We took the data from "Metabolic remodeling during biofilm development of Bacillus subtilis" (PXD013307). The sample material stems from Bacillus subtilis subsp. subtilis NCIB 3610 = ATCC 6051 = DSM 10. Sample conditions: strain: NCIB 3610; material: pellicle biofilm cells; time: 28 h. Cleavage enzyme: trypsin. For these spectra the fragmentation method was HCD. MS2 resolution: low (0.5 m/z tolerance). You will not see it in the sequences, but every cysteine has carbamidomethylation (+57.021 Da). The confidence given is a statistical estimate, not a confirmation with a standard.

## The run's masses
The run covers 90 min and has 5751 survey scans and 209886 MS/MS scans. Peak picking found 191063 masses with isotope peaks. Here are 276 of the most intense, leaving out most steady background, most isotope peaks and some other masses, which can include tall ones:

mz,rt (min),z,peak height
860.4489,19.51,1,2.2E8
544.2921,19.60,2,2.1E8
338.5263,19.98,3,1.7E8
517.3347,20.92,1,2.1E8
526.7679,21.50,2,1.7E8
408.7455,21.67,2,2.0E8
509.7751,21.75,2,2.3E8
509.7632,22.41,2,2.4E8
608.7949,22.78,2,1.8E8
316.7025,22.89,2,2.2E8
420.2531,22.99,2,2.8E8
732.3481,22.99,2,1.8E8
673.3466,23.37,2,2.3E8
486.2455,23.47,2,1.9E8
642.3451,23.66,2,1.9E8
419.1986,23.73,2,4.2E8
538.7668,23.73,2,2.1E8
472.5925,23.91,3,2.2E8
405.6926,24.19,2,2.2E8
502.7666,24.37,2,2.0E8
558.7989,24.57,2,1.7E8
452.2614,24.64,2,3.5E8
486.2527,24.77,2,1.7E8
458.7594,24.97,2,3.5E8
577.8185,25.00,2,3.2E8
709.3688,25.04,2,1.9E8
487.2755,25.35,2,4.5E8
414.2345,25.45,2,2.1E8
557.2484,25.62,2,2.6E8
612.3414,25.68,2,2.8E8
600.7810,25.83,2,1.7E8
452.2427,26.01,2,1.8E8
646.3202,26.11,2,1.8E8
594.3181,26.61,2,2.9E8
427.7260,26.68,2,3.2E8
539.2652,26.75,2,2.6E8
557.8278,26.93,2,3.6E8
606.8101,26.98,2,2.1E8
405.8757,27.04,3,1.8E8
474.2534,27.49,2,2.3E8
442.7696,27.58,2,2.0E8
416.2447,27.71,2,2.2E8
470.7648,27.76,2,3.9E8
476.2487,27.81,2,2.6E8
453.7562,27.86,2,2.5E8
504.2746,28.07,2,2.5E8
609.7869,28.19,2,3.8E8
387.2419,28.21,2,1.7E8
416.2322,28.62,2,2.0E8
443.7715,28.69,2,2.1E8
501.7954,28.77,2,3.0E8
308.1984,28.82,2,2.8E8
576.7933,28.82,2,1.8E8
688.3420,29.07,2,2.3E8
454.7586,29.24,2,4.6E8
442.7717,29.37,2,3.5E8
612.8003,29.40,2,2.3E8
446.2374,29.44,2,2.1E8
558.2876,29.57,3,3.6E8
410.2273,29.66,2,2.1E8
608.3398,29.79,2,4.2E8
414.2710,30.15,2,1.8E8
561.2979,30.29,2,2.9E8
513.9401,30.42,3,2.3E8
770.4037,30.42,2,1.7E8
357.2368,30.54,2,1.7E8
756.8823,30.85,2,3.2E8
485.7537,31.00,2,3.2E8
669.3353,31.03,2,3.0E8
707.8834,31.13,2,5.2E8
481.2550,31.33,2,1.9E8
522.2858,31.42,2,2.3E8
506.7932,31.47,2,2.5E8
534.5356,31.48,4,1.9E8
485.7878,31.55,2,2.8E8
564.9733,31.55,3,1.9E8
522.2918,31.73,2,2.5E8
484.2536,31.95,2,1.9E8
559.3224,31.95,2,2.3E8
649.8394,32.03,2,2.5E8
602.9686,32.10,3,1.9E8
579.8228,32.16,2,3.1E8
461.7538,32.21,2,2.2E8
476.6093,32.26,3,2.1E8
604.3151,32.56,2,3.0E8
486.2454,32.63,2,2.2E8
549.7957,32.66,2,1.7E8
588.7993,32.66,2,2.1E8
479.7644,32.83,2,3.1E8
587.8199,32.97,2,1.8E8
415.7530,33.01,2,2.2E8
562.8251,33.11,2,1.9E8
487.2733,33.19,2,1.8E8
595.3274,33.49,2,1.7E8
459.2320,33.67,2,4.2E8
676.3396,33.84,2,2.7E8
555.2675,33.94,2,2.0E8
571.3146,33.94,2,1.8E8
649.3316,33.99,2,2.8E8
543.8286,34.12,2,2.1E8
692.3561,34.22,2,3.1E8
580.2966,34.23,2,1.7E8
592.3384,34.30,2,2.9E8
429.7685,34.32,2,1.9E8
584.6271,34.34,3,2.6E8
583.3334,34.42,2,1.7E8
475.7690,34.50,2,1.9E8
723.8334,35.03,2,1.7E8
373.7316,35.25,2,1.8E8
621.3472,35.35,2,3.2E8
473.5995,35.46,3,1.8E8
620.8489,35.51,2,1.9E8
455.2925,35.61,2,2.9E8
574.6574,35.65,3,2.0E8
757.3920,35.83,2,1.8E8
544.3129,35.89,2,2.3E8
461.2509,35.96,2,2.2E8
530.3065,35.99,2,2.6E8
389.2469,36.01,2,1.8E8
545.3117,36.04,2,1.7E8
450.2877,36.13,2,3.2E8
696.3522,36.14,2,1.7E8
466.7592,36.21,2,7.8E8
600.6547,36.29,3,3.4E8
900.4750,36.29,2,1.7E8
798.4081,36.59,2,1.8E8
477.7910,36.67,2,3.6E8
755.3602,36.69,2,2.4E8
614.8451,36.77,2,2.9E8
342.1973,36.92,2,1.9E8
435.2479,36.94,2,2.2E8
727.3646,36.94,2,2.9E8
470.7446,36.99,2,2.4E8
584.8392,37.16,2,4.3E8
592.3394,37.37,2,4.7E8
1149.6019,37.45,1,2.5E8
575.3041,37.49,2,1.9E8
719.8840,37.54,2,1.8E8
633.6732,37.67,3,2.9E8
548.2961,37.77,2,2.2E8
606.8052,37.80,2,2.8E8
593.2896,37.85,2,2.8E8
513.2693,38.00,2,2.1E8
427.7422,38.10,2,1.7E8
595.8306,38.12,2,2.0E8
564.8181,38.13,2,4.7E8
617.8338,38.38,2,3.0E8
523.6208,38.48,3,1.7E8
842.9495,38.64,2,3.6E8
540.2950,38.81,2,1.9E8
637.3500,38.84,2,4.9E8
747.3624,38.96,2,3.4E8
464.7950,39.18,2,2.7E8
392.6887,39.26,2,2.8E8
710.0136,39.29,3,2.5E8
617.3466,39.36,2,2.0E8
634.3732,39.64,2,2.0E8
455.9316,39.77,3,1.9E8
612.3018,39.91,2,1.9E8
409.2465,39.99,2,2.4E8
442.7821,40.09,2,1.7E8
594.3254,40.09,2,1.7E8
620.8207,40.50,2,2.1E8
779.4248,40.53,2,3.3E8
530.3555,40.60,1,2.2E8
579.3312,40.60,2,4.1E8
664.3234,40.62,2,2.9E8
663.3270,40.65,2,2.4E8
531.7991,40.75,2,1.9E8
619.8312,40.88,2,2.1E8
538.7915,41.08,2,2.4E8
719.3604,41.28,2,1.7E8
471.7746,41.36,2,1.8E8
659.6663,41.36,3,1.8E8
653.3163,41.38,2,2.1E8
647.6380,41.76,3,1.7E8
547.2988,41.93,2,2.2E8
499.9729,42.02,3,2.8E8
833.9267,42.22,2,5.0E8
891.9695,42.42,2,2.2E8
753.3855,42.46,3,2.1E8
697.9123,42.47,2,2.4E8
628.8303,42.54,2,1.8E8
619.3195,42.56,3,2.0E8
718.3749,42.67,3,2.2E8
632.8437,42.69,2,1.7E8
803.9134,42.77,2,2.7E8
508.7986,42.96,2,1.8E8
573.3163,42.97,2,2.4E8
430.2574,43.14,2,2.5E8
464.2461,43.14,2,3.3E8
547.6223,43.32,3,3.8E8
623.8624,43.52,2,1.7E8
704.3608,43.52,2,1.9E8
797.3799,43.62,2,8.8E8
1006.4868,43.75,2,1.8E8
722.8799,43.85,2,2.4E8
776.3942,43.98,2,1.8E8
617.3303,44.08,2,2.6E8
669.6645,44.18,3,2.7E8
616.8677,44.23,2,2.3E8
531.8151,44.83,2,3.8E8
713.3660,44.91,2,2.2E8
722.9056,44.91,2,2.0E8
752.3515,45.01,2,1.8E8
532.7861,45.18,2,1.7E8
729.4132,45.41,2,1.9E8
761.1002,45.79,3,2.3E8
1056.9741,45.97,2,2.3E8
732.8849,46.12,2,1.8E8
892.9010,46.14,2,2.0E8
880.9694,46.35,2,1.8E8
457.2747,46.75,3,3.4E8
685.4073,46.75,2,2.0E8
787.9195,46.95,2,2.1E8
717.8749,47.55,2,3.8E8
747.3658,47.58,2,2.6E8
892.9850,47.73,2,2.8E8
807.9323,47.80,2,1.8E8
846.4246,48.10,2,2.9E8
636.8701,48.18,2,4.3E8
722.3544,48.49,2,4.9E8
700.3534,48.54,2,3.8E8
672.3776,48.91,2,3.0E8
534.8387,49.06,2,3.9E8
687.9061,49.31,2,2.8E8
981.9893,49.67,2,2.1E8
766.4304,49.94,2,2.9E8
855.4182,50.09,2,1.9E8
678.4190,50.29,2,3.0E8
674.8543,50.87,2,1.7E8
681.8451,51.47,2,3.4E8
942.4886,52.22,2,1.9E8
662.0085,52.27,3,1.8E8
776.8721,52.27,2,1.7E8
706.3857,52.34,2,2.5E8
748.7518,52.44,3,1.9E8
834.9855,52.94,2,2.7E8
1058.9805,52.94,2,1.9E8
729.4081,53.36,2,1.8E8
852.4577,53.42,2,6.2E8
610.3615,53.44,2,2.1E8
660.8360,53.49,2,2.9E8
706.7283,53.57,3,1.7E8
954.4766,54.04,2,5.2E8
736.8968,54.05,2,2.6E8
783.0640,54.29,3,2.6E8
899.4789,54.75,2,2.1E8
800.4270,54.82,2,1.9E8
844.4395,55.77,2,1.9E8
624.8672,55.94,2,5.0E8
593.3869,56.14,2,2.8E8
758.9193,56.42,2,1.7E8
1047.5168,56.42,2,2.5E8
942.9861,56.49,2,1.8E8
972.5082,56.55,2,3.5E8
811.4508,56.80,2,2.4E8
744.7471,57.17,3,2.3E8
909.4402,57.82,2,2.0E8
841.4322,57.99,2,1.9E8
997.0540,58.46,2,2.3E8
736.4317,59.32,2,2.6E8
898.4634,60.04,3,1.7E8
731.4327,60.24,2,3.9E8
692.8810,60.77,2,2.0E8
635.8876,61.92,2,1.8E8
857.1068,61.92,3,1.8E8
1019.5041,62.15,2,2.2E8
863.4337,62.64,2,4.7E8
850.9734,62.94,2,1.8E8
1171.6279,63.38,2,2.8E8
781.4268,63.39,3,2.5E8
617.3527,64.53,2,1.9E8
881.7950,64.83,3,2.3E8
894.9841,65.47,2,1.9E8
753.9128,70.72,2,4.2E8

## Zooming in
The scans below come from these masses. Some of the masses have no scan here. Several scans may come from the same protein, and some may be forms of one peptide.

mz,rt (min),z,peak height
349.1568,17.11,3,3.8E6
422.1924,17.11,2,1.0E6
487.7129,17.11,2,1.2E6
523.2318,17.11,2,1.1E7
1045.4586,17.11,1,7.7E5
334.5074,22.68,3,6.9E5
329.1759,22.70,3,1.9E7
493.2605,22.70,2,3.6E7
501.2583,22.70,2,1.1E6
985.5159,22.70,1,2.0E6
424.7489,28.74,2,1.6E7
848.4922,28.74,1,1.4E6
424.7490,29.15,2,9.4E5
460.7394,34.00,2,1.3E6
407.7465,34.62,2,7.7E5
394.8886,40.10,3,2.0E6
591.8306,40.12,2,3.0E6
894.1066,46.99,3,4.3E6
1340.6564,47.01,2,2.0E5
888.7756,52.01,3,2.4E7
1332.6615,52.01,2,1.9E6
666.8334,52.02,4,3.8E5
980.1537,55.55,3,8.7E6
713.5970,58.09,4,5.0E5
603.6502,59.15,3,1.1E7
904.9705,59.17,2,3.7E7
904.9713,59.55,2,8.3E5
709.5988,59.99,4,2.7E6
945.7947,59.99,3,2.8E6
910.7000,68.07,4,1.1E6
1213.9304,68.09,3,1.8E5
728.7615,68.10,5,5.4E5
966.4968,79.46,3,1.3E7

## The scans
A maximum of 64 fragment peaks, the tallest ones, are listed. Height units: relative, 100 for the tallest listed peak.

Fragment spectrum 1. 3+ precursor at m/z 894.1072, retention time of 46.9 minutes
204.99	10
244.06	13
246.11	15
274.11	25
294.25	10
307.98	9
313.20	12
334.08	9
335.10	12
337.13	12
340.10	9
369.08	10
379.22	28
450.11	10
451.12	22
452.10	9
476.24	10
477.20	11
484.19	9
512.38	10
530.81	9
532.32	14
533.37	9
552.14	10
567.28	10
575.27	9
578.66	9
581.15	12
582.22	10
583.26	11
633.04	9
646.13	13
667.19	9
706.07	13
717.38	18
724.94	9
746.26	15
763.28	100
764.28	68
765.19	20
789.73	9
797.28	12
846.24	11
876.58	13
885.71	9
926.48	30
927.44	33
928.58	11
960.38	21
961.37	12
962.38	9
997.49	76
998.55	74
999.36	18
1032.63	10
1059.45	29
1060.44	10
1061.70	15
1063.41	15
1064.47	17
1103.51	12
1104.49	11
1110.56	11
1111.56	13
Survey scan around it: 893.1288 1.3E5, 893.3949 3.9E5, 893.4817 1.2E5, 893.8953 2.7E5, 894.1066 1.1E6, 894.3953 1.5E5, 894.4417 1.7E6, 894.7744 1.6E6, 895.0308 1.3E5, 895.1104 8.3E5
Top hit: IQHPVAAENVFGM[+15.9949]CIAYPNTYIR (almost certain)
Fragment annotation:
* 451.12 = y3 +YIR
* 552.14 = y4 +T
* 763.28 = y6 +PN
* 926.48 = y7 +Y
* 997.49 = y8 +A
* 1110.56 = y9 +I
* 379.22 = b3 +IQH
* 476.24 = b4 +P
* 575.27 = b5 +V
* 646.13 = b6 +A
* 717.38 = b7 +A
* 846.24 = b8 +E
* 960.38 = b9 +N
* 1059.45 = b10 +V
* 706.07 = b13 2+ +FGM[+15.9949]
* 746.26 = y6-NH3
* 452.10 = y3 13C
* 961.37 = b9 13C
* 1060.44 = b10 13C

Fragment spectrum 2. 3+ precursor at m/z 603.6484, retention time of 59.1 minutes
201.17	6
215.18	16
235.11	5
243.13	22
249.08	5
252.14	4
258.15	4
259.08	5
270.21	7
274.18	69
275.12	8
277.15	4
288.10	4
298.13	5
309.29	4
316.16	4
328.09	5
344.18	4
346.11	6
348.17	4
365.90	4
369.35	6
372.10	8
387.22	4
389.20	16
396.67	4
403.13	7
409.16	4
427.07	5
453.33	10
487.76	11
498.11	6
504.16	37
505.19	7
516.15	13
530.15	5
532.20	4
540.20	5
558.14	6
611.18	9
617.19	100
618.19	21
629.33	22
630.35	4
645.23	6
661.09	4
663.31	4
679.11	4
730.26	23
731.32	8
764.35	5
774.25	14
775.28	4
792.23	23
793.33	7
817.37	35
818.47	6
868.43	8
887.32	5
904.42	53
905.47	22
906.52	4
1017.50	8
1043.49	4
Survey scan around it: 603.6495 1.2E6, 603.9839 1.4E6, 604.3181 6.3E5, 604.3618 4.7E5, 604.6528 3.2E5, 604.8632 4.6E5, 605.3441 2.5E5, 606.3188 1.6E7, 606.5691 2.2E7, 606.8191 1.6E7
Top hit: IEESVAYLSSIIDDVR (almost certain)
Fragment annotation:
* 274.18 = y2 +VR
* 389.20 = y3 +D
* 504.16 = y4 +D
* 617.19 = y5 +I
* 730.26 = y6 +I
* 817.37 = y7 +S
* 409.16 = y7 2+
* 904.42 = y8 +S
* 1017.50 = y9 +L
* 243.13 = b2 +IE
* 372.10 = b3 +E
* 558.14 = b5 +SV
* 629.33 = b6 +A
* 792.23 = b7 +Y
* 453.33 = b8 2+ +L
* 611.18 = b6-H2O
* 774.25 = b7-H2O
* 487.76 = b9-H2O 2+
* 215.18 = a2
* 344.18 = a3
* 764.35 = a7
* 505.19 = y4 13C
* 618.19 = y5 13C
* 630.35 = b6 13C
* 731.32 = y6 13C
* 775.28 = b7-H2O 13C
* 793.33 = b7 13C
* 818.47 = y7 13C

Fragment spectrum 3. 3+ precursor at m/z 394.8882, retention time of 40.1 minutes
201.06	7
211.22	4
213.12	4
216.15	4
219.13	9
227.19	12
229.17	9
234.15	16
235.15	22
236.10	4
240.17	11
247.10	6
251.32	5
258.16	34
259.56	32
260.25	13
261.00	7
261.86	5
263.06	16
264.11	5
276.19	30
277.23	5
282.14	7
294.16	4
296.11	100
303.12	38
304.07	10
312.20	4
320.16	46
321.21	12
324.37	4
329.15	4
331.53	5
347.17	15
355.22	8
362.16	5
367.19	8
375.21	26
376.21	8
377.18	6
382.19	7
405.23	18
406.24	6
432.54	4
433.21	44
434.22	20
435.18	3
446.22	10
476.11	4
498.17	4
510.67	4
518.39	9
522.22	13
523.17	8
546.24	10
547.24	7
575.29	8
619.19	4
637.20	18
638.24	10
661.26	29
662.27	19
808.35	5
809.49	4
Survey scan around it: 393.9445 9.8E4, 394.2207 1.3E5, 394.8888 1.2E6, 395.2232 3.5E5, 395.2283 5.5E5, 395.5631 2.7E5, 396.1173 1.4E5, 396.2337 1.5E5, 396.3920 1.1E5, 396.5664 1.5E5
Top hit: YRLIDFVEK (almost certain)
Fragment annotation:
* 276.19 = y2 +EK
* 375.21 = y3 +V
* 522.22 = y4 +F
* 637.20 = y5 +D
* 320.16 = b2 +YR
* 433.21 = b3 +L
* 546.24 = b4 +I
* 661.26 = b5 +D
* 808.35 = b6 +F
* 303.12 = b2-NH3
* 405.23 = a3
* 376.21 = y3 13C

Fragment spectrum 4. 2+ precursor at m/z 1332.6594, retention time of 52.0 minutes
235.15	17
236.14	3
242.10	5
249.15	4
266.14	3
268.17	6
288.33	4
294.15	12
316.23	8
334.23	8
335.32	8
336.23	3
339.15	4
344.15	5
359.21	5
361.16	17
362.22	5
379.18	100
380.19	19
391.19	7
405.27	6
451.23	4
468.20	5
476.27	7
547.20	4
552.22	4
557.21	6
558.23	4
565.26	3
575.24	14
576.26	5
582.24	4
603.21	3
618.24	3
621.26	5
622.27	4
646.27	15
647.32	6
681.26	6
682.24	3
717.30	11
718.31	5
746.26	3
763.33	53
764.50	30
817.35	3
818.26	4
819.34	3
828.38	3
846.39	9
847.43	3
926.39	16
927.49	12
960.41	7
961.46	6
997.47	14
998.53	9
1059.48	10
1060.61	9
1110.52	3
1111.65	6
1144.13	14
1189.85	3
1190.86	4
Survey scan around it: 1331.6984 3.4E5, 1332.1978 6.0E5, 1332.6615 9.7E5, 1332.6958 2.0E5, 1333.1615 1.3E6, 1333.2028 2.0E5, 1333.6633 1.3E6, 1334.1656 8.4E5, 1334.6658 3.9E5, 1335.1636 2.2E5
Relative to scan 1, the neutral mass is about 16.00 Da lighter. The peaks in common include scan 1's b9, b10, y3, y4, y6, y7, y8 and y9.
Top hit: IQHPVAAENVFGMCIAYPNTYIR (almost certain)
Fragment annotation:
* 451.23 = y3 +YIR
* 552.22 = y4 +T
* 763.33 = y6 +PN
* 926.39 = y7 +Y
* 997.47 = y8 +A
* 1110.52 = y9 +I
* 242.10 = b2 +IQ
* 379.18 = b3 +H
* 476.27 = b4 +P
* 575.24 = b5 +V
* 646.27 = b6 +A
* 717.30 = b7 +A
* 846.39 = b8 +E
* 960.41 = b9 +N
* 1059.48 = b10 +V
* 746.26 = y6-NH3
* 361.16 = b3-H2O
* 557.21 = b5-H2O
* 828.38 = b8-H2O
* 547.20 = a5
* 618.24 = a6
* 380.19 = b3 13C
* 576.26 = b5 13C
* 647.32 = b6 13C
* 718.31 = b7 13C
* 764.50 = y6 13C
* 847.43 = b8 13C
* 927.49 = y7 13C
* 998.53 = y8 13C

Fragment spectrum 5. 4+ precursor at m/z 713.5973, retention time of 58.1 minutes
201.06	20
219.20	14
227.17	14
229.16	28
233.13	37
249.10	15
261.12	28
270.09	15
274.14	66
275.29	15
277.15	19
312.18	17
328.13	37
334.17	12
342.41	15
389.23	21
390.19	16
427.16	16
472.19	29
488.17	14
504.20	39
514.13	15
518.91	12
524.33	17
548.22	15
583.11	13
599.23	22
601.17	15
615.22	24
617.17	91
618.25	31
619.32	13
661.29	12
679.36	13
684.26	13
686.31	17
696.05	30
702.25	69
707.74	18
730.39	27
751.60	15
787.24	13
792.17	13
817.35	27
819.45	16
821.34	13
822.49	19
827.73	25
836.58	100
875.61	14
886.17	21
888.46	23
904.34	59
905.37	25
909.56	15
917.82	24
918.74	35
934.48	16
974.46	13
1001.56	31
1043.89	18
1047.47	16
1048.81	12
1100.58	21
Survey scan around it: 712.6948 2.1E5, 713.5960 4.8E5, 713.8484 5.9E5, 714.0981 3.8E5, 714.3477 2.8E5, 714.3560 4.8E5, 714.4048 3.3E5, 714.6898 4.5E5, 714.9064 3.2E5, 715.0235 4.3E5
Relative to scan 2, this peptide measures about 1042.44 Da heavier. Shared peaks include that scan's y2, y3, y4, y5, y6, y7 and y8. Moved by the same mass, divided by the ion's charge: that scan's b8 2+ to 974.46 (b17 2+ here).
Top hit: AM[+15.9949]DVCANHKIEESVAYLSSIIDDVR (almost certain)
Fragment annotation:
* 274.14 = y2 +VR
* 389.23 = y3 +D
* 504.20 = y4 +D
* 617.17 = y5 +I
* 730.39 = y6 +I
* 817.35 = y7 +S
* 904.34 = y8 +S
* 707.74 = b12 2+
* 751.60 = b13 2+ +S
* 836.58 = b15 2+ +VA
* 917.82 = b16 2+ +Y
* 974.46 = b17 2+ +L
* 599.23 = y5-H2O
* 201.06 = b2-H2O
* 618.25 = y5 13C
* 905.37 = y8 13C

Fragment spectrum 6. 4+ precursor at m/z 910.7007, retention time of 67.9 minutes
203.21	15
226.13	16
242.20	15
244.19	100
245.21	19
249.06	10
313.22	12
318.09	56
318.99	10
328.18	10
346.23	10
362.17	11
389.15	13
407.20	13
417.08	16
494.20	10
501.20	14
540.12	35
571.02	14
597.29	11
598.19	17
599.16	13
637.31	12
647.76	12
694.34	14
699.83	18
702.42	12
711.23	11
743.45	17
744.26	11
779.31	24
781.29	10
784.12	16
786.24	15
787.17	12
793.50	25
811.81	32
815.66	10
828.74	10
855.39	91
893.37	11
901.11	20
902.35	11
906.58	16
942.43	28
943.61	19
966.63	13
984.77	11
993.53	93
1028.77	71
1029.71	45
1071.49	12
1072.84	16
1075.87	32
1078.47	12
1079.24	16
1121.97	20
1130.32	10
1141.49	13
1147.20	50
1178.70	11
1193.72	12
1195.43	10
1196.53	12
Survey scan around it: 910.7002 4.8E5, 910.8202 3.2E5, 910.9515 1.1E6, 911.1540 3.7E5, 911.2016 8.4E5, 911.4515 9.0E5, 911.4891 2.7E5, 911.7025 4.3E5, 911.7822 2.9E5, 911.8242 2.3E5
Top hit: AMDVCANHKIEESVAYLSSIIDDVRESISYPK (almost certain)
Fragment annotation:
* 244.19 = y2 +PK
* 407.20 = y3 +Y
* 494.20 = y4 +S
* 694.34 = y6 +SI
* 540.12 = y9 2+ +VRE
* 1193.72 = y10 +D
* 597.29 = y10 2+
* 811.81 = y14 2+
* 1028.77 = y18 2+
* 1121.97 = y20 2+ +SV
* 203.21 = b2 +AM
* 318.09 = b3 +D
* 417.08 = b4 +V
* 571.02 = b10 2+
* 699.83 = b12 2+ +EE
* 743.45 = b13 2+ +S
* 966.63 = b17 2+
* 226.13 = y2-H2O
* 901.11 = b16-H2O 2+
* 389.15 = y3-H2O or a4
* 1078.47 = y9 or y19 2+

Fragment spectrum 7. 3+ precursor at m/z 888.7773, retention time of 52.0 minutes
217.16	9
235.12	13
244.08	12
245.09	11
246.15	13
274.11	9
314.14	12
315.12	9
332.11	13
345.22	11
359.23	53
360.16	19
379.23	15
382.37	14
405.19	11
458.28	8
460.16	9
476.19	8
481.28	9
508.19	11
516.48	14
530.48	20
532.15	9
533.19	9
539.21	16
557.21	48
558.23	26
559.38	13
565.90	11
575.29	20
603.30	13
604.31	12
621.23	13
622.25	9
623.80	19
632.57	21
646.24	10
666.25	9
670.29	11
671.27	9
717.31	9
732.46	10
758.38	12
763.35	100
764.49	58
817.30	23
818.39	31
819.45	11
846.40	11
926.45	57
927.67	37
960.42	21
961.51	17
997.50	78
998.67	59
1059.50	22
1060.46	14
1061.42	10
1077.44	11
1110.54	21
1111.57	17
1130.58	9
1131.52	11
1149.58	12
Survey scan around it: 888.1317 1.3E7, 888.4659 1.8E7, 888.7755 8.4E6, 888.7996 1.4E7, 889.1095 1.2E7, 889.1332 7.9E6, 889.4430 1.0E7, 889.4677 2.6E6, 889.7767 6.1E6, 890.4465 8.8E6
Same neutral mass as scan 4, at another charge and at about the same time. The peaks in common include scan 4's b7, b8, b9, b10, y6, y7, y8 and y9.
Top hit: IQHPVAAENVFGMCIAYPNTYIR (almost certain)
Fragment annotation:
* 666.25 = y5
* 763.35 = y6 +P
* 382.37 = y6 2+
* 926.45 = y7 +Y
* 997.50 = y8 +A
* 1110.54 = y9 +I
* 379.23 = b3 +IQH
* 476.19 = b4 +P
* 575.29 = b5 +V
* 646.24 = b6 +A
* 717.31 = b7 +A
* 359.23 = b7 2+
* 846.40 = b8 +E
* 960.42 = b9 +N
* 1059.50 = b10 +V
* 530.48 = b10 2+
* 632.57 = b12 2+ +FG
* 557.21 = b5-H2O
* 818.39 = a8
* 764.49 = y6 13C
* 998.67 = y8 13C
* 1060.46 = b10 13C
* 1111.57 = y9 13C

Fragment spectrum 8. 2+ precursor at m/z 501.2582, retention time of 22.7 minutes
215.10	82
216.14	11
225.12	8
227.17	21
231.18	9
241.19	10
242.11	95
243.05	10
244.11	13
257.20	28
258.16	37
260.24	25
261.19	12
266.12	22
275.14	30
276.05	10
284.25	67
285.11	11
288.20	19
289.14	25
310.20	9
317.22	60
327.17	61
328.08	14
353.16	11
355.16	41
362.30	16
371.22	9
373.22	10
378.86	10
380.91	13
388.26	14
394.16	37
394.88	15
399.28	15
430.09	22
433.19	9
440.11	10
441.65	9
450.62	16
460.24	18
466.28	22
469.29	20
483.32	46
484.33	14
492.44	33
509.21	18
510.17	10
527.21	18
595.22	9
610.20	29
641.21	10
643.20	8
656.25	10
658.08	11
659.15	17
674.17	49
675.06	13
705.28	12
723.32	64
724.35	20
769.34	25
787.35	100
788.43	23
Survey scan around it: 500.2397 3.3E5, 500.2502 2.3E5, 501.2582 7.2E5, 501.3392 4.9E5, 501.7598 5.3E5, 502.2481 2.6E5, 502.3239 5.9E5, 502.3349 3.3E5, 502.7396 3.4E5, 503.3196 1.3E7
Top hit: TLLM[+15.9949]QDHK (almost certain)
Fragment annotation:
* 284.25 = y2 +HK
* 399.28 = y3 +D
* 527.21 = y4 +Q
* 674.17 = y5 +M[+15.9949]
* 787.35 = y6 +L
* 394.16 = y6 2+
* 215.10 = b2 +TL
* 266.12 = y2-H2O
* 310.20 = b3-H2O
* 492.44 = parent-H2O 2+
* 675.06 = y5 13C
* 788.43 = y6 13C

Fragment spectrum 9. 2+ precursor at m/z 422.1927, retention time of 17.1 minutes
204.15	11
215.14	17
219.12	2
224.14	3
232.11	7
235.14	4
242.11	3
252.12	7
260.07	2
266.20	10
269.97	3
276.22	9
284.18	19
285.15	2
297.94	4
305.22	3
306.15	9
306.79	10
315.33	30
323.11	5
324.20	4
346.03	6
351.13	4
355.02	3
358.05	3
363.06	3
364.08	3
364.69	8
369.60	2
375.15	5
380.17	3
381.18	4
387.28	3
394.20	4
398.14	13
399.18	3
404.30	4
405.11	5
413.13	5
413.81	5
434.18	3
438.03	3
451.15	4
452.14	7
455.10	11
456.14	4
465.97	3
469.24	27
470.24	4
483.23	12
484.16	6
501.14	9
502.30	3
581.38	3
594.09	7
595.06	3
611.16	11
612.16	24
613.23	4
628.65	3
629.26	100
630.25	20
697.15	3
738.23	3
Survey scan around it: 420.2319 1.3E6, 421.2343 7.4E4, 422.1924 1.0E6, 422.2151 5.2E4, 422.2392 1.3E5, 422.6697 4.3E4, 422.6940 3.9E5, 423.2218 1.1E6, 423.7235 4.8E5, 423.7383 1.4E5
Top hit: DVCANHK (almost certain)
Fragment annotation:
* 284.18 = y2 +HK
* 398.14 = y3 +N
* 469.24 = y4 +A
* 629.26 = y5 +C
* 315.33 = y5 2+
* 364.69 = y6 2+ +V
* 215.14 = b2 +DV
* 375.15 = b3 +C
* 266.20 = y2-H2O
* 380.17 = y3-H2O
* 381.18 = y3-NH3
* 612.16 = y5-NH3
* 399.18 = y3 13C
* 470.24 = y4 13C
* 613.23 = y5-NH3 13C
* 630.25 = y5 13C

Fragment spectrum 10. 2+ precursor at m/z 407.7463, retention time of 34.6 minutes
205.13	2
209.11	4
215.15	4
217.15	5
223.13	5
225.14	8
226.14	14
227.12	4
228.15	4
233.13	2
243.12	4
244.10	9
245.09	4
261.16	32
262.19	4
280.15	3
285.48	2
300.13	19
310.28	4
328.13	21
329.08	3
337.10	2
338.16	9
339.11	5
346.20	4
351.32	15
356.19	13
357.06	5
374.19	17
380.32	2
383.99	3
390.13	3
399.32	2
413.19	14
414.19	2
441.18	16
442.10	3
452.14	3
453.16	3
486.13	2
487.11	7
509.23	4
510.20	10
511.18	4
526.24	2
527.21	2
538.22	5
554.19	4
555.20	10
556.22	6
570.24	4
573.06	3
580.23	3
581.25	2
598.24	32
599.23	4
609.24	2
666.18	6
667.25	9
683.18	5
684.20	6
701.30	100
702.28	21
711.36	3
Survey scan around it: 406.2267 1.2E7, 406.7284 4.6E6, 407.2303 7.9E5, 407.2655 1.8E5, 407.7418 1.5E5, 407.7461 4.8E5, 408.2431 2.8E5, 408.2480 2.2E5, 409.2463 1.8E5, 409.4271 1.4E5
Top hit: IMT[-18.0106]LLNK (more likely than not)
Fragment annotation:
* 261.16 = y2 +NK
* 374.19 = y3 +L
* 570.24 = y5 +T[-18.0106]L
* 701.30 = y6 +M
* 351.32 = y6 2+
* 328.13 = b3 +IMT[-18.0106]
* 441.18 = b4 +L
* 554.19 = b5 +L
* 243.12 = y2-H2O
* 356.19 = y3-H2O
* 217.15 = a2
* 300.13 = a3
* 413.19 = a4
* 244.10 = y2-NH3 or y4 2+
* 442.10 = b4 13C
* 702.28 = y6 13C

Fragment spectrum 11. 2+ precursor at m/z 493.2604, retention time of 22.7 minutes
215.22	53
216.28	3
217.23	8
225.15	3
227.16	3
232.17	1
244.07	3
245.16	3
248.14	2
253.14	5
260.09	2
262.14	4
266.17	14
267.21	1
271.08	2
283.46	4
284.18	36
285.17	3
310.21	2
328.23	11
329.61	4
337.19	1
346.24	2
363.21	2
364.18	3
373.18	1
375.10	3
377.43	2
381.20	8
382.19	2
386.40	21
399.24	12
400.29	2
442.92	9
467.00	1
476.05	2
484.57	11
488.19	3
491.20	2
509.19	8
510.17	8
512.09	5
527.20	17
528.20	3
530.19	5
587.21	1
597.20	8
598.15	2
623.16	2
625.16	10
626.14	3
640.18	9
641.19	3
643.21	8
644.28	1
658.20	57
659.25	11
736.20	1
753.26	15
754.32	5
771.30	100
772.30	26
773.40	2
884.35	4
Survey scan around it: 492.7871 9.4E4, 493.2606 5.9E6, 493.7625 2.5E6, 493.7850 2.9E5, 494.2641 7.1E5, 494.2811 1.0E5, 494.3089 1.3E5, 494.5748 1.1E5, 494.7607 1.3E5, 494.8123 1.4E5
Compared with scan 8, the neutral mass is about 16.00 Da lighter. Recurring here: scan 8's b2, y2, y3 and y4. Moved by the same mass, divided by the ion's charge: that scan's y5 to 658.20, y6 to 771.30, y6 2+ to 386.40.
Top hit: TLLMQDHK (almost certain)
Fragment annotation:
* 284.18 = y2 +HK
* 399.24 = y3 +D
* 527.20 = y4 +Q
* 658.20 = y5 +M
* 329.61 = y5 2+
* 771.30 = y6 +L
* 386.40 = y6 2+
* 884.35 = y7 +L
* 442.92 = y7 2+
* 215.22 = b2 +TL
* 328.23 = b3 +L
* 266.17 = y2-H2O
* 381.20 = y3-H2O
* 509.19 = y4-H2O
* 510.17 = y4-NH3
* 640.18 = y5-H2O
* 753.26 = y6-H2O
* 310.21 = b3-H2O
* 484.57 = parent-H2O 2+
* 400.29 = y3 13C
* 528.20 = y4 13C
* 659.25 = y5 13C
* 772.30 = y6 13C

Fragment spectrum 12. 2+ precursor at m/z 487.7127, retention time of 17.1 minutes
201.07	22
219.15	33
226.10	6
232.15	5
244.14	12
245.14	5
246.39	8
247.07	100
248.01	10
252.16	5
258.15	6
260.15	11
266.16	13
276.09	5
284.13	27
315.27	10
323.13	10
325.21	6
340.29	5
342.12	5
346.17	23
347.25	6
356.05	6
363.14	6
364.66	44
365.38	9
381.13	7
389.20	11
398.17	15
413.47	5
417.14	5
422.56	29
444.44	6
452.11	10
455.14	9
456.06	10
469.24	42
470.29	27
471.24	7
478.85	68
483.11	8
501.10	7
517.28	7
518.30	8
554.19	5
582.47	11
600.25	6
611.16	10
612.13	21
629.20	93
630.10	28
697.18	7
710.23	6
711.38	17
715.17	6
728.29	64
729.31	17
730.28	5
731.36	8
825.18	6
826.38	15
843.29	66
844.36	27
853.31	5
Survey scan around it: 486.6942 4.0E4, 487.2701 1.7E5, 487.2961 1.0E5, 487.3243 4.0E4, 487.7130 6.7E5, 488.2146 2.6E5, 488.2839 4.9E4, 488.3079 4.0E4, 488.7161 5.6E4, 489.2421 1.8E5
Relative to scan 9, the neutral mass is about 131.04 Da heavier. The two peak together, so the shorter may have broken off the longer in the ion source. Shared peaks include scan 9's y2, y3, y4, y5, y5 2+ and y6 2+. Moved by the same mass: that scan's b2 to 346.17 (b3 here).
Top hit: MDVCANHK (almost certain)
Fragment annotation:
* 284.13 = y2 +HK
* 398.17 = y3 +N
* 469.24 = y4 +A
* 629.20 = y5 +C
* 315.27 = y5 2+
* 728.29 = y6 +V
* 364.66 = y6 2+
* 843.29 = y7 +D
* 247.07 = b2 +MD
* 346.17 = b3 +V
* 266.16 = y2-H2O
* 381.13 = y3-NH3
* 219.15 = a2
* 478.85 = parent-H2O 2+
* 630.10 = y5 13C
* 729.31 = y6 13C
* 844.36 = y7 13C

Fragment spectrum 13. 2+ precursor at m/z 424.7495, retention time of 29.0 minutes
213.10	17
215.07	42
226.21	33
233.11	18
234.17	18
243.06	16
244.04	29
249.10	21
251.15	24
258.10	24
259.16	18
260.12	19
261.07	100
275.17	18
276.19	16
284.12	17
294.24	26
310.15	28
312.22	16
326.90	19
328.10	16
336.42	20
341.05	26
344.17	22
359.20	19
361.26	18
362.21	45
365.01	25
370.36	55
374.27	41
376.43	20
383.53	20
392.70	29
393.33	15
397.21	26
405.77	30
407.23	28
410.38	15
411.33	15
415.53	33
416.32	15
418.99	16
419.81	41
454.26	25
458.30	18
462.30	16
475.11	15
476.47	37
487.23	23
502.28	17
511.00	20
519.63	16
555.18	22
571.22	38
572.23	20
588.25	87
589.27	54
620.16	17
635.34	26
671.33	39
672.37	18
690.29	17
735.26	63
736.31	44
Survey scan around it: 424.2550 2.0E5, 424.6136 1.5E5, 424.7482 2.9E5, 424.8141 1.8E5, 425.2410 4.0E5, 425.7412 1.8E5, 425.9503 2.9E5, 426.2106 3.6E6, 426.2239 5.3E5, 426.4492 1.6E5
Top hit: IM[+15.9949]TLLNK (highly likely)
Fragment annotation:
* 374.27 = y3 +LNK
* 487.23 = y4 +L
* 735.26 = y6 +M[+15.9949]T
* 362.21 = b3 +IM[+15.9949]T
* 475.11 = b4 +L
* 344.17 = b3-H2O
* 233.11 = a2
* 243.06 = b2-H2O or y2-H2O
* 261.07 = y2 or b2
* 588.25 = y5 or b5
* 415.53 = parent-H2O 2+

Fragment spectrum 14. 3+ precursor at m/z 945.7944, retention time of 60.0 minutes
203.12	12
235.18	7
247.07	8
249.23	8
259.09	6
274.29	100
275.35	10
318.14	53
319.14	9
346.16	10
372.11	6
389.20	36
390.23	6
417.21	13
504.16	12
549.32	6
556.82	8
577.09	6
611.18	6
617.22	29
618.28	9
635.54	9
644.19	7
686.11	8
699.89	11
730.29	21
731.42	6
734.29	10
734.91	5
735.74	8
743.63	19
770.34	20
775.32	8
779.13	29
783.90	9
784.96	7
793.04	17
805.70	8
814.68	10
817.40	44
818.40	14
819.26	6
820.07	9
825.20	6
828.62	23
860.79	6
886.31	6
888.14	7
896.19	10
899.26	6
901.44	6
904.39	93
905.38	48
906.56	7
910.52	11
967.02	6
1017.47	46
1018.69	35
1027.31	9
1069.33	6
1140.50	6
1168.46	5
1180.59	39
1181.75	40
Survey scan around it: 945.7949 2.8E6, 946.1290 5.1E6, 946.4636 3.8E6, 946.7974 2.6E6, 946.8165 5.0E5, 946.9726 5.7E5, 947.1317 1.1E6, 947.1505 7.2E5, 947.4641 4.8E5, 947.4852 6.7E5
Against scan 5, the neutral mass is about 16.00 Da lighter. Recurring here: scan 5's y2, y3, y4, y5, y6, y7 and y8. Shifted by that mass, divided by the ion's charge: that scan's b12 2+ to 699.89, b13 2+ to 743.63, b15 2+ to 828.62.
Top hit: AMDVCANHKIEESVAYLSSIIDDVR (almost certain)
Fragment annotation:
* 274.29 = y2 +VR
* 389.20 = y3 +D
* 504.16 = y4 +D
* 617.22 = y5 +I
* 730.29 = y6 +I
* 817.40 = y7 +S
* 904.39 = y8 +S
* 1017.47 = y9 +L
* 1180.59 = y10 +Y
* 203.12 = b2 +AM
* 318.14 = b3 +D
* 417.21 = b4 +V
* 577.09 = b5 +C
* 899.26 = b8 +ANH
* 1027.31 = b9 +K
* 1140.50 = b10 +I
* 635.54 = b11 2+ +E
* 699.89 = b12 2+ +E
* 743.63 = b13 2+ +S
* 793.04 = b14 2+ +V
* 828.62 = b15 2+ +A
* 372.11 = y3-NH3
* 734.29 = b13-H2O 2+ or a7
* 783.90 = y14 2+ or b14-H2O 2+
* 390.23 = y3 13C
* 618.28 = y5 13C
* 731.42 = y6 13C
* 818.40 = y7 13C
* 905.38 = y8 13C

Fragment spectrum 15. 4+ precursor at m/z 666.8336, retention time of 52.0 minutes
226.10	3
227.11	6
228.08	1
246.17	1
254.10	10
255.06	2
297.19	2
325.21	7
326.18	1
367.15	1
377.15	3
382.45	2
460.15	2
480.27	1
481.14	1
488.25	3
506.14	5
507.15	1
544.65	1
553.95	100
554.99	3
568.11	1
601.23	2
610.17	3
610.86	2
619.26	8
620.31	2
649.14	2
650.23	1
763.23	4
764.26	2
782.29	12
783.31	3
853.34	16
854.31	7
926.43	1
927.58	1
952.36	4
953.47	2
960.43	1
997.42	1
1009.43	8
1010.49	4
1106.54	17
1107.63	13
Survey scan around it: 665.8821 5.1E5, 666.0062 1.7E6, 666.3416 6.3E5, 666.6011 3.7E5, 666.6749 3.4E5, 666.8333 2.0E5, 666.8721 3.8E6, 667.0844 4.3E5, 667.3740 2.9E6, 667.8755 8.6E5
Top hit: IQHPVAAENVFGMCIAYPNTYIR (about even)
Fragment annotation:
* 226.10 = y3 2+ +YIR
* 763.23 = y6 +PNT
* 382.45 = y6 2+
* 853.34 = y14 2+
* 764.26 = y6 13C

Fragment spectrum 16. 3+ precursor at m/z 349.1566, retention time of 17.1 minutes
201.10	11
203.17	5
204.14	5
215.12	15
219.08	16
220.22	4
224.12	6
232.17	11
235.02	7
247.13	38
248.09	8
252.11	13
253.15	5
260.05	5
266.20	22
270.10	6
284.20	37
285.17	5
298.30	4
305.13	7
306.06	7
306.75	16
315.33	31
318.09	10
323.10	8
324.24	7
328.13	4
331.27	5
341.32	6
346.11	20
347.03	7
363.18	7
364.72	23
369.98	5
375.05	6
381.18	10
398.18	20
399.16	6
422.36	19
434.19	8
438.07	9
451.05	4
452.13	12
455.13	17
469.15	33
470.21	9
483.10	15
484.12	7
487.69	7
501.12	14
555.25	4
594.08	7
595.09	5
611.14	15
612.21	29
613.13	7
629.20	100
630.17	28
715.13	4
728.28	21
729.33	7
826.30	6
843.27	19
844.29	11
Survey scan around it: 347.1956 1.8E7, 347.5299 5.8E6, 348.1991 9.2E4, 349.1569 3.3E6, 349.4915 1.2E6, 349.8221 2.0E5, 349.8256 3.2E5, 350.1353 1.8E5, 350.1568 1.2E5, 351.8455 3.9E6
Relative to scan 12, the neutral mass is about 71.04 Da heavier. The two peak together, so the shorter may have broken off the longer in the ion source. Shared peaks include scan 12's y2, y3, y4, y5, y5 2+, y6, y6 2+ and y7. Shifted by that mass: scan 12's b2 to 318.09 (b3 here).
Top hit: AMDVCANHK (almost certain)
Fragment annotation:
* 284.20 = y2 +HK
* 398.18 = y3 +N
* 469.15 = y4 +A
* 235.02 = y4 2+
* 629.20 = y5 +C
* 315.33 = y5 2+
* 728.28 = y6 +V
* 364.72 = y6 2+
* 843.27 = y7 +D
* 422.36 = y7 2+
* 487.69 = y8 2+ +M
* 318.09 = b3 +AMD
* 452.13 = y4-NH3
* 612.21 = y5-NH3
* 826.30 = y7-NH3
* 470.21 = y4 13C
* 613.13 = y5-NH3 13C
* 630.17 = y5 13C
* 729.33 = y6 13C
* 844.29 = y7 13C

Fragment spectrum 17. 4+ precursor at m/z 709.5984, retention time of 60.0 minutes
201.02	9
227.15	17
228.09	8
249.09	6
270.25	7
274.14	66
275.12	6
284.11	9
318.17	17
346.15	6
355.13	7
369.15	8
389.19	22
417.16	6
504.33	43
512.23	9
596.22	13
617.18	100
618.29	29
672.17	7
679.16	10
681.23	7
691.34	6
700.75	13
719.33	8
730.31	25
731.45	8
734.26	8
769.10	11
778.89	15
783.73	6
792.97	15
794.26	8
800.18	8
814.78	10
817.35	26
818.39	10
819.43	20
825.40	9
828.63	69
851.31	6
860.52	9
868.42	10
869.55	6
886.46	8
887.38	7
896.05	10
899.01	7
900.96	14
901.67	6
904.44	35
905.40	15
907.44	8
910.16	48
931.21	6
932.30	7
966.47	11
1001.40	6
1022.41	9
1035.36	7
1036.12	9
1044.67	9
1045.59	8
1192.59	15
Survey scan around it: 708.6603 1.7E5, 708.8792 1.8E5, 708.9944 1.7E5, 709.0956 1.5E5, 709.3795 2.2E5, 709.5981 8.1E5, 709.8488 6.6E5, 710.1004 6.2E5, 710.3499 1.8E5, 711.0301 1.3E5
The same neutral mass as scan 14, at another charge and at about the same time. Shared peaks include scan 14's b15 2+, y2, y3, y4, y5, y6, y7 and y8.
Top hit: AMDVCANHKIEESVAYLSSIIDDVR (almost certain)
Fragment annotation:
* 274.14 = y2 +VR
* 389.19 = y3 +D
* 504.33 = y4 +D
* 617.18 = y5 +I
* 730.31 = y6 +I
* 817.35 = y7 +S
* 904.44 = y8 +S
* 719.33 = y13 2+
* 318.17 = b3 +AMD
* 417.16 = b4 +V
* 792.97 = b14 2+
* 828.63 = b15 2+ +A
* 910.16 = b16 2+ +Y
* 966.47 = b17 2+ +L
* 886.46 = y8-H2O
* 896.05 = y16-H2O 2+
* 819.43 = b15-H2O 2+
* 900.96 = b16-H2O 2+
* 1044.67 = b19-H2O 2+
* 618.29 = y5 13C
* 731.45 = y6 13C
* 818.39 = y7 13C
* 905.40 = y8 13C

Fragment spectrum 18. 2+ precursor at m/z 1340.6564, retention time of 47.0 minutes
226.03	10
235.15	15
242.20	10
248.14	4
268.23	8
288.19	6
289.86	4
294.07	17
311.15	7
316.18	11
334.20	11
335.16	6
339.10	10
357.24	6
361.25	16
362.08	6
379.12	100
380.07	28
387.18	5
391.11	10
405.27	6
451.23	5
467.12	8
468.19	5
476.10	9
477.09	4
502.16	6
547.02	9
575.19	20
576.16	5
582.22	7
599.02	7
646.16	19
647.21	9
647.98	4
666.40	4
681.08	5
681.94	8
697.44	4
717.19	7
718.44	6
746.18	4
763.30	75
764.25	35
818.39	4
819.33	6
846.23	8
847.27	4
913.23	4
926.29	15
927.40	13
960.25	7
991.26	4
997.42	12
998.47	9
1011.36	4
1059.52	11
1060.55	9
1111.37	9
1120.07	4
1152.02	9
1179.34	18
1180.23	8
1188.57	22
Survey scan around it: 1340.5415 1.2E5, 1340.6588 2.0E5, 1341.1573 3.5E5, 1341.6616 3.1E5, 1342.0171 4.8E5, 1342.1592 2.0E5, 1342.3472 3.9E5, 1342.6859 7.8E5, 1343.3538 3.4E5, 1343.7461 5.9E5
The same neutral mass as scan 1, in a different charge state and at about the same time. Recurring here: scan 1's b7, b8, b9, b10, y3, y6, y7 and y8.
Top hit: IQHPVAAENVFGM[+15.9949]CIAYPNTYIR (almost certain)
Fragment annotation:
* 288.19 = y2 +IR
* 451.23 = y3 +Y
* 666.40 = y5 +NT
* 763.30 = y6 +P
* 926.29 = y7 +Y
* 997.42 = y8 +A
* 242.20 = b2 +IQ
* 379.12 = b3 +H
* 476.10 = b4 +P
* 575.19 = b5 +V
* 646.16 = b6 +A
* 717.19 = b7 +A
* 846.23 = b8 +E
* 960.25 = b9 +N
* 1059.52 = b10 +V
* 746.18 = y6-NH3
* 361.25 = b3-H2O
* 1188.57 = b11-H2O
* 818.39 = a8
* 380.07 = b3 13C
* 477.09 = b4 13C
* 576.16 = b5 13C
* 647.21 = b6 13C
* 764.25 = y6 13C
* 847.27 = b8 13C
* 998.47 = y8 13C
* 1060.55 = b10 13C

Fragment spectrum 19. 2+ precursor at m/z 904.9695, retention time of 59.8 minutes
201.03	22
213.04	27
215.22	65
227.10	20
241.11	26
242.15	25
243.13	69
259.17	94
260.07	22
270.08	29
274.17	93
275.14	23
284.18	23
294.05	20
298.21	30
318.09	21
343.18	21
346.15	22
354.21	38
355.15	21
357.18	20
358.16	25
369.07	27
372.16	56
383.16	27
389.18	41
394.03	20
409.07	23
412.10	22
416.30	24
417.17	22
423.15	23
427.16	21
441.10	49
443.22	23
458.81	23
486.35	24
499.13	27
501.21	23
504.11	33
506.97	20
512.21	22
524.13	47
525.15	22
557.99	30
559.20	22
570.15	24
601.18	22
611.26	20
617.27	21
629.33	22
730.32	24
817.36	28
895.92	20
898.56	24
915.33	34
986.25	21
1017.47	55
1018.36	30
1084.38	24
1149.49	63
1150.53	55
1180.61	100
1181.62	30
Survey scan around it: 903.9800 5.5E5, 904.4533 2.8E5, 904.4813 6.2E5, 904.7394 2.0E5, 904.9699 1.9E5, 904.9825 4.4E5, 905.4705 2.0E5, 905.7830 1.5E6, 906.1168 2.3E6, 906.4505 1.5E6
Same neutral mass as scan 2, in a different charge state. Shared peaks include scan 2's b6, y2, y3, y4, y5, y6, y7 and y9.
Top hit: IEESVAYLSSIIDDVR (almost certain)
Fragment annotation:
* 274.17 = y2 +VR
* 389.18 = y3 +D
* 504.11 = y4 +D
* 617.27 = y5 +I
* 730.32 = y6 +I
* 817.36 = y7 +S
* 1017.47 = y9 +LS
* 1180.61 = y10 +Y
* 243.13 = b2 +IE
* 372.16 = b3 +E
* 629.33 = b6 +SVA
* 354.21 = b3-H2O
* 441.10 = b4-H2O
* 611.26 = b6-H2O
* 215.22 = a2
* 895.92 = parent-H2O 2+
* 1018.36 = y9 13C
* 1181.62 = y10 13C

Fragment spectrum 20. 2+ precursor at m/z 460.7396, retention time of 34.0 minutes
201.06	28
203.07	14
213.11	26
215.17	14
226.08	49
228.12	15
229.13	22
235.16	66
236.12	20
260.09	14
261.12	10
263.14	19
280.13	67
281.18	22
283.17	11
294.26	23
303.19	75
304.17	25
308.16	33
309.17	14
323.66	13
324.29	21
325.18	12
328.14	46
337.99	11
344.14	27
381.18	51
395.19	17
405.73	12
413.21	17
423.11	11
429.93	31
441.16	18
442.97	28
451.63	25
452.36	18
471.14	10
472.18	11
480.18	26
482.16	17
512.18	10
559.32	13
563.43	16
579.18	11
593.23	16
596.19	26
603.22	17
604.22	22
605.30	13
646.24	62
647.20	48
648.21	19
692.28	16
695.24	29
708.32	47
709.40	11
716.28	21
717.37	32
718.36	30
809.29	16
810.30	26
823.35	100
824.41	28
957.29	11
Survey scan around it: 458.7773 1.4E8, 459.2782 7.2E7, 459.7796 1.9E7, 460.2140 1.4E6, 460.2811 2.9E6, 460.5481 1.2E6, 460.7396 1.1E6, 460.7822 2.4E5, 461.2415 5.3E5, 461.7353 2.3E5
Top hit: PDDLVSFK (almost certain)
Fragment annotation:
* 294.26 = y2 +FK
* 381.18 = y3 +S
* 480.18 = y4 +V
* 593.23 = y5 +L
* 708.32 = y6 +D
* 823.35 = y7 +D
* 213.11 = b2 +PD
* 328.14 = b3 +D
* 441.16 = b4 +L
* 423.11 = b4-H2O
* 451.63 = parent-H2O 2+
* 709.40 = y6 13C
* 824.41 = y7 13C

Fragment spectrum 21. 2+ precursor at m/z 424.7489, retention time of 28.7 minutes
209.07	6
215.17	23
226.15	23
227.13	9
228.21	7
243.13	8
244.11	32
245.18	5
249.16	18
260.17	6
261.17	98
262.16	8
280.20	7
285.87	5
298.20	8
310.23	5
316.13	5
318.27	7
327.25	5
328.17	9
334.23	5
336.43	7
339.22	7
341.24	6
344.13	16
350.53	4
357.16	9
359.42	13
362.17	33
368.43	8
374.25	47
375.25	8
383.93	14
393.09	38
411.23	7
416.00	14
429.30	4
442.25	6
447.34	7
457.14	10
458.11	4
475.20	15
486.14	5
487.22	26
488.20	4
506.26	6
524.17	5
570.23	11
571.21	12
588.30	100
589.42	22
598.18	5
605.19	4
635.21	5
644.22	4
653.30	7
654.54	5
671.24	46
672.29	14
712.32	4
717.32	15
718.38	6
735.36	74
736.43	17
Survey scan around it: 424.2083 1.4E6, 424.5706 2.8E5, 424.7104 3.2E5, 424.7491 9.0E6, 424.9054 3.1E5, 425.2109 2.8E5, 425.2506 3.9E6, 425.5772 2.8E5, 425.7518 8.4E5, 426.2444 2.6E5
Same precursor as scan 13 and at about the same time. Shared peaks include that scan's b3, b4, y3, y4 and y6.
Top hit: IM[+15.9949]TLLNK (almost certain)
Fragment annotation:
* 374.25 = y3 +LNK
* 487.22 = y4 +L
* 588.30 = y5 +T
* 735.36 = y6 +M[+15.9949]
* 368.43 = y6 2+
* 362.17 = b3 +IM[+15.9949]T
* 475.20 = b4 +L
* 357.16 = y3-NH3
* 717.32 = y6-H2O
* 344.13 = b3-H2O
* 457.14 = b4-H2O
* 334.23 = a3
* 244.11 = y4 2+ or y2-NH3
* 261.17 = y2 or b2
* 570.23 = b5-H2O or y5-H2O
* 375.25 = y3 13C
* 458.11 = b4-H2O 13C
* 488.20 = y4 13C
* 589.42 = y5 13C
* 736.43 = y6 13C

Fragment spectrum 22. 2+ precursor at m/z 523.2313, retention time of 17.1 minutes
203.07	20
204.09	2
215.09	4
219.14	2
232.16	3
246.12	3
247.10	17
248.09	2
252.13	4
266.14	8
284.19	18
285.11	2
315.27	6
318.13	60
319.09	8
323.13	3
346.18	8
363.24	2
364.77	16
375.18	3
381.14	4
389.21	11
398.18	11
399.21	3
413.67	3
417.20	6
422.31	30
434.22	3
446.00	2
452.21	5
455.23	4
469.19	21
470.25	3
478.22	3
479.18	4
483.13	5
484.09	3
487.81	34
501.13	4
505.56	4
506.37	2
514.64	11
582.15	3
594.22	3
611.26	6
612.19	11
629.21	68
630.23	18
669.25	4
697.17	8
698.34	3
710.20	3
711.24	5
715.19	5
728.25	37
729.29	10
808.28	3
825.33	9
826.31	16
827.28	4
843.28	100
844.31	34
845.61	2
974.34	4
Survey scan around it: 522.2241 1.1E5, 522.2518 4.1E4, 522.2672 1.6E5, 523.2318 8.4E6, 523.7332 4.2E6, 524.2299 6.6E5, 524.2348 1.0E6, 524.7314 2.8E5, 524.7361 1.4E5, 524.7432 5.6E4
Same neutral mass as scan 16, in a different charge state and at about the same time. Shared peaks include that scan's y3, y4, y5, y6, y6 2+, y7, y7 2+ and y8 2+.
Top hit: AMDVCANHK (almost certain)
Fragment annotation:
* 284.19 = y2 +HK
* 398.18 = y3 +N
* 469.19 = y4 +A
* 629.21 = y5 +C
* 728.25 = y6 +V
* 364.77 = y6 2+
* 843.28 = y7 +D
* 422.31 = y7 2+
* 974.34 = y8 +M
* 487.81 = y8 2+
* 203.07 = b2 +AM
* 318.13 = b3 +D
* 417.20 = b4 +V
* 266.14 = y2-H2O
* 381.14 = y3-NH3
* 452.21 = y4-NH3
* 611.26 = y5-H2O
* 612.19 = y5-NH3
* 711.24 = y6-NH3
* 825.33 = y7-H2O
* 826.31 = y7-NH3
* 389.21 = a4
* 470.25 = y4 13C
* 729.29 = y6 13C
* 827.28 = y7-NH3 13C
* 844.31 = y7 13C

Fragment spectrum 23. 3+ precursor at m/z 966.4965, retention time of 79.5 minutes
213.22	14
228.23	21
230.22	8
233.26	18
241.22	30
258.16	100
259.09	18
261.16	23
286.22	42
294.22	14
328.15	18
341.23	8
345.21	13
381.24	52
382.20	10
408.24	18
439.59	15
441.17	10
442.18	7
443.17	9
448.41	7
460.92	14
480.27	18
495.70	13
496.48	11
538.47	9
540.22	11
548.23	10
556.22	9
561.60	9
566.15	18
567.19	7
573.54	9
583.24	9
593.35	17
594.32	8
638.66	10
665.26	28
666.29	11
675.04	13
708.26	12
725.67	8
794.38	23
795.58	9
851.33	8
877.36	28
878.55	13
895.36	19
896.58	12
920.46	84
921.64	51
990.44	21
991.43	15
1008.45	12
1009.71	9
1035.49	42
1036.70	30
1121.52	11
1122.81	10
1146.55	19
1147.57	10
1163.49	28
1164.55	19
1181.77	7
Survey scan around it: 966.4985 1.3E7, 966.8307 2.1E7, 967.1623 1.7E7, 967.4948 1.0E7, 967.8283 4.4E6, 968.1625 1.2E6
Relative to scan 20, the neutral mass is about 1977.00 Da heavier. Recurring here: scan 20's y2, y3, y4, y5 and y6.
Top hit: WVPYFSAVETIINLTQDPDDLVSFK (highly likely)
Fragment annotation:
* 294.22 = y2 +FK
* 381.24 = y3 +S
* 480.27 = y4 +V
* 593.35 = y5 +L
* 708.26 = y6 +D
* 920.46 = y8 +PD
* 460.92 = y8 2+
* 1035.49 = y9 +D
* 1163.49 = y10 +Q
* 286.22 = b2 +WV
* 851.33 = b7
* 1146.55 = y10-NH3
* 258.16 = a2
* 382.20 = y3 13C
* 594.32 = y5 13C
* 921.64 = y8 13C
* 1147.57 = y10-NH3 13C
* 1164.55 = y10 13C

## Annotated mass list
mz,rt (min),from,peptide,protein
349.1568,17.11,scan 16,AMDVCANHK,yfmG
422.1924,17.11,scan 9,DVCANHK,yfmG
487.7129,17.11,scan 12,MDVCANHK,yfmG
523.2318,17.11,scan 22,AMDVCANHK,yfmG
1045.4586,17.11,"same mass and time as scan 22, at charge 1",AMDVCANHK,yfmG
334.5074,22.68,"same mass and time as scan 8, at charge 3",TLLM[+15.9949]QDHK,yfmG
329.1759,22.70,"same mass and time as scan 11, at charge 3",TLLMQDHK,yfmG
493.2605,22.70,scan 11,TLLMQDHK,yfmG
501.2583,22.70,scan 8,TLLM[+15.9949]QDHK,yfmG
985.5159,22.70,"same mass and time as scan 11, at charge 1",TLLMQDHK,yfmG
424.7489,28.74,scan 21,IM[+15.9949]TLLNK,yfmG
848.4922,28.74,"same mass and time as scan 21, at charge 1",IM[+15.9949]TLLNK,yfmG
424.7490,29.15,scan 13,IM[+15.9949]TLLNK,yfmG
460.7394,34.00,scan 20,PDDLVSFK,yfmG
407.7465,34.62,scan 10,IMT[-18.0106]LLNK (uncertain),"yfmG, if the peptide is right"
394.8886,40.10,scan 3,YRLIDFVEK,yfmG
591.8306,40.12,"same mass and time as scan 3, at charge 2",YRLIDFVEK,yfmG
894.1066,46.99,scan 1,IQHPVAAENVFGM[+15.9949]CIAYPNTYIR,yfmG
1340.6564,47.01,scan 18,IQHPVAAENVFGM[+15.9949]CIAYPNTYIR,yfmG
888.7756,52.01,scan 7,IQHPVAAENVFGMCIAYPNTYIR,yfmG
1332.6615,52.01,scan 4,IQHPVAAENVFGMCIAYPNTYIR,yfmG
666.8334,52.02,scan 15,IQHPVAAENVFGMCIAYPNTYIR (uncertain),"yfmG, if the peptide is right"
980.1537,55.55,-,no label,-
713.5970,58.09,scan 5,AM[+15.9949]DVCANHKIEESVAYLSSIIDDVR,yfmG
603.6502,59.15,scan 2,IEESVAYLSSIIDDVR,yfmG
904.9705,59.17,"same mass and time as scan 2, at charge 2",IEESVAYLSSIIDDVR,yfmG
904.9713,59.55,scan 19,IEESVAYLSSIIDDVR,yfmG
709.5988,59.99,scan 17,AMDVCANHKIEESVAYLSSIIDDVR,yfmG
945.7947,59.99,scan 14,AMDVCANHKIEESVAYLSSIIDDVR,yfmG
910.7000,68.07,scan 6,AMDVCANHKIEESVAYLSSIIDDVRESISYPK,yfmG
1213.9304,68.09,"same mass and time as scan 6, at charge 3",AMDVCANHKIEESVAYLSSIIDDVRESISYPK,yfmG
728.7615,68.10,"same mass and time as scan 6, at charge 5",AMDVCANHKIEESVAYLSSIIDDVRESISYPK,yfmG
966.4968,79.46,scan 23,WVPYFSAVETIINLTQDPDDLVSFK,yfmG

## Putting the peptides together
- Scans 1, 2, 3, 4, 5, 6, 7, 8, 9, 11, 12, 13, 14, 16, 17, 18, 19, 20, 21, 22 and 23: 12 peptides of Uncharacterized protein YfmG (yfmG, O34722). These scans cover residues 2-9 and 45-140 of its 487 residues. Scans 10 and 15 may belong here too.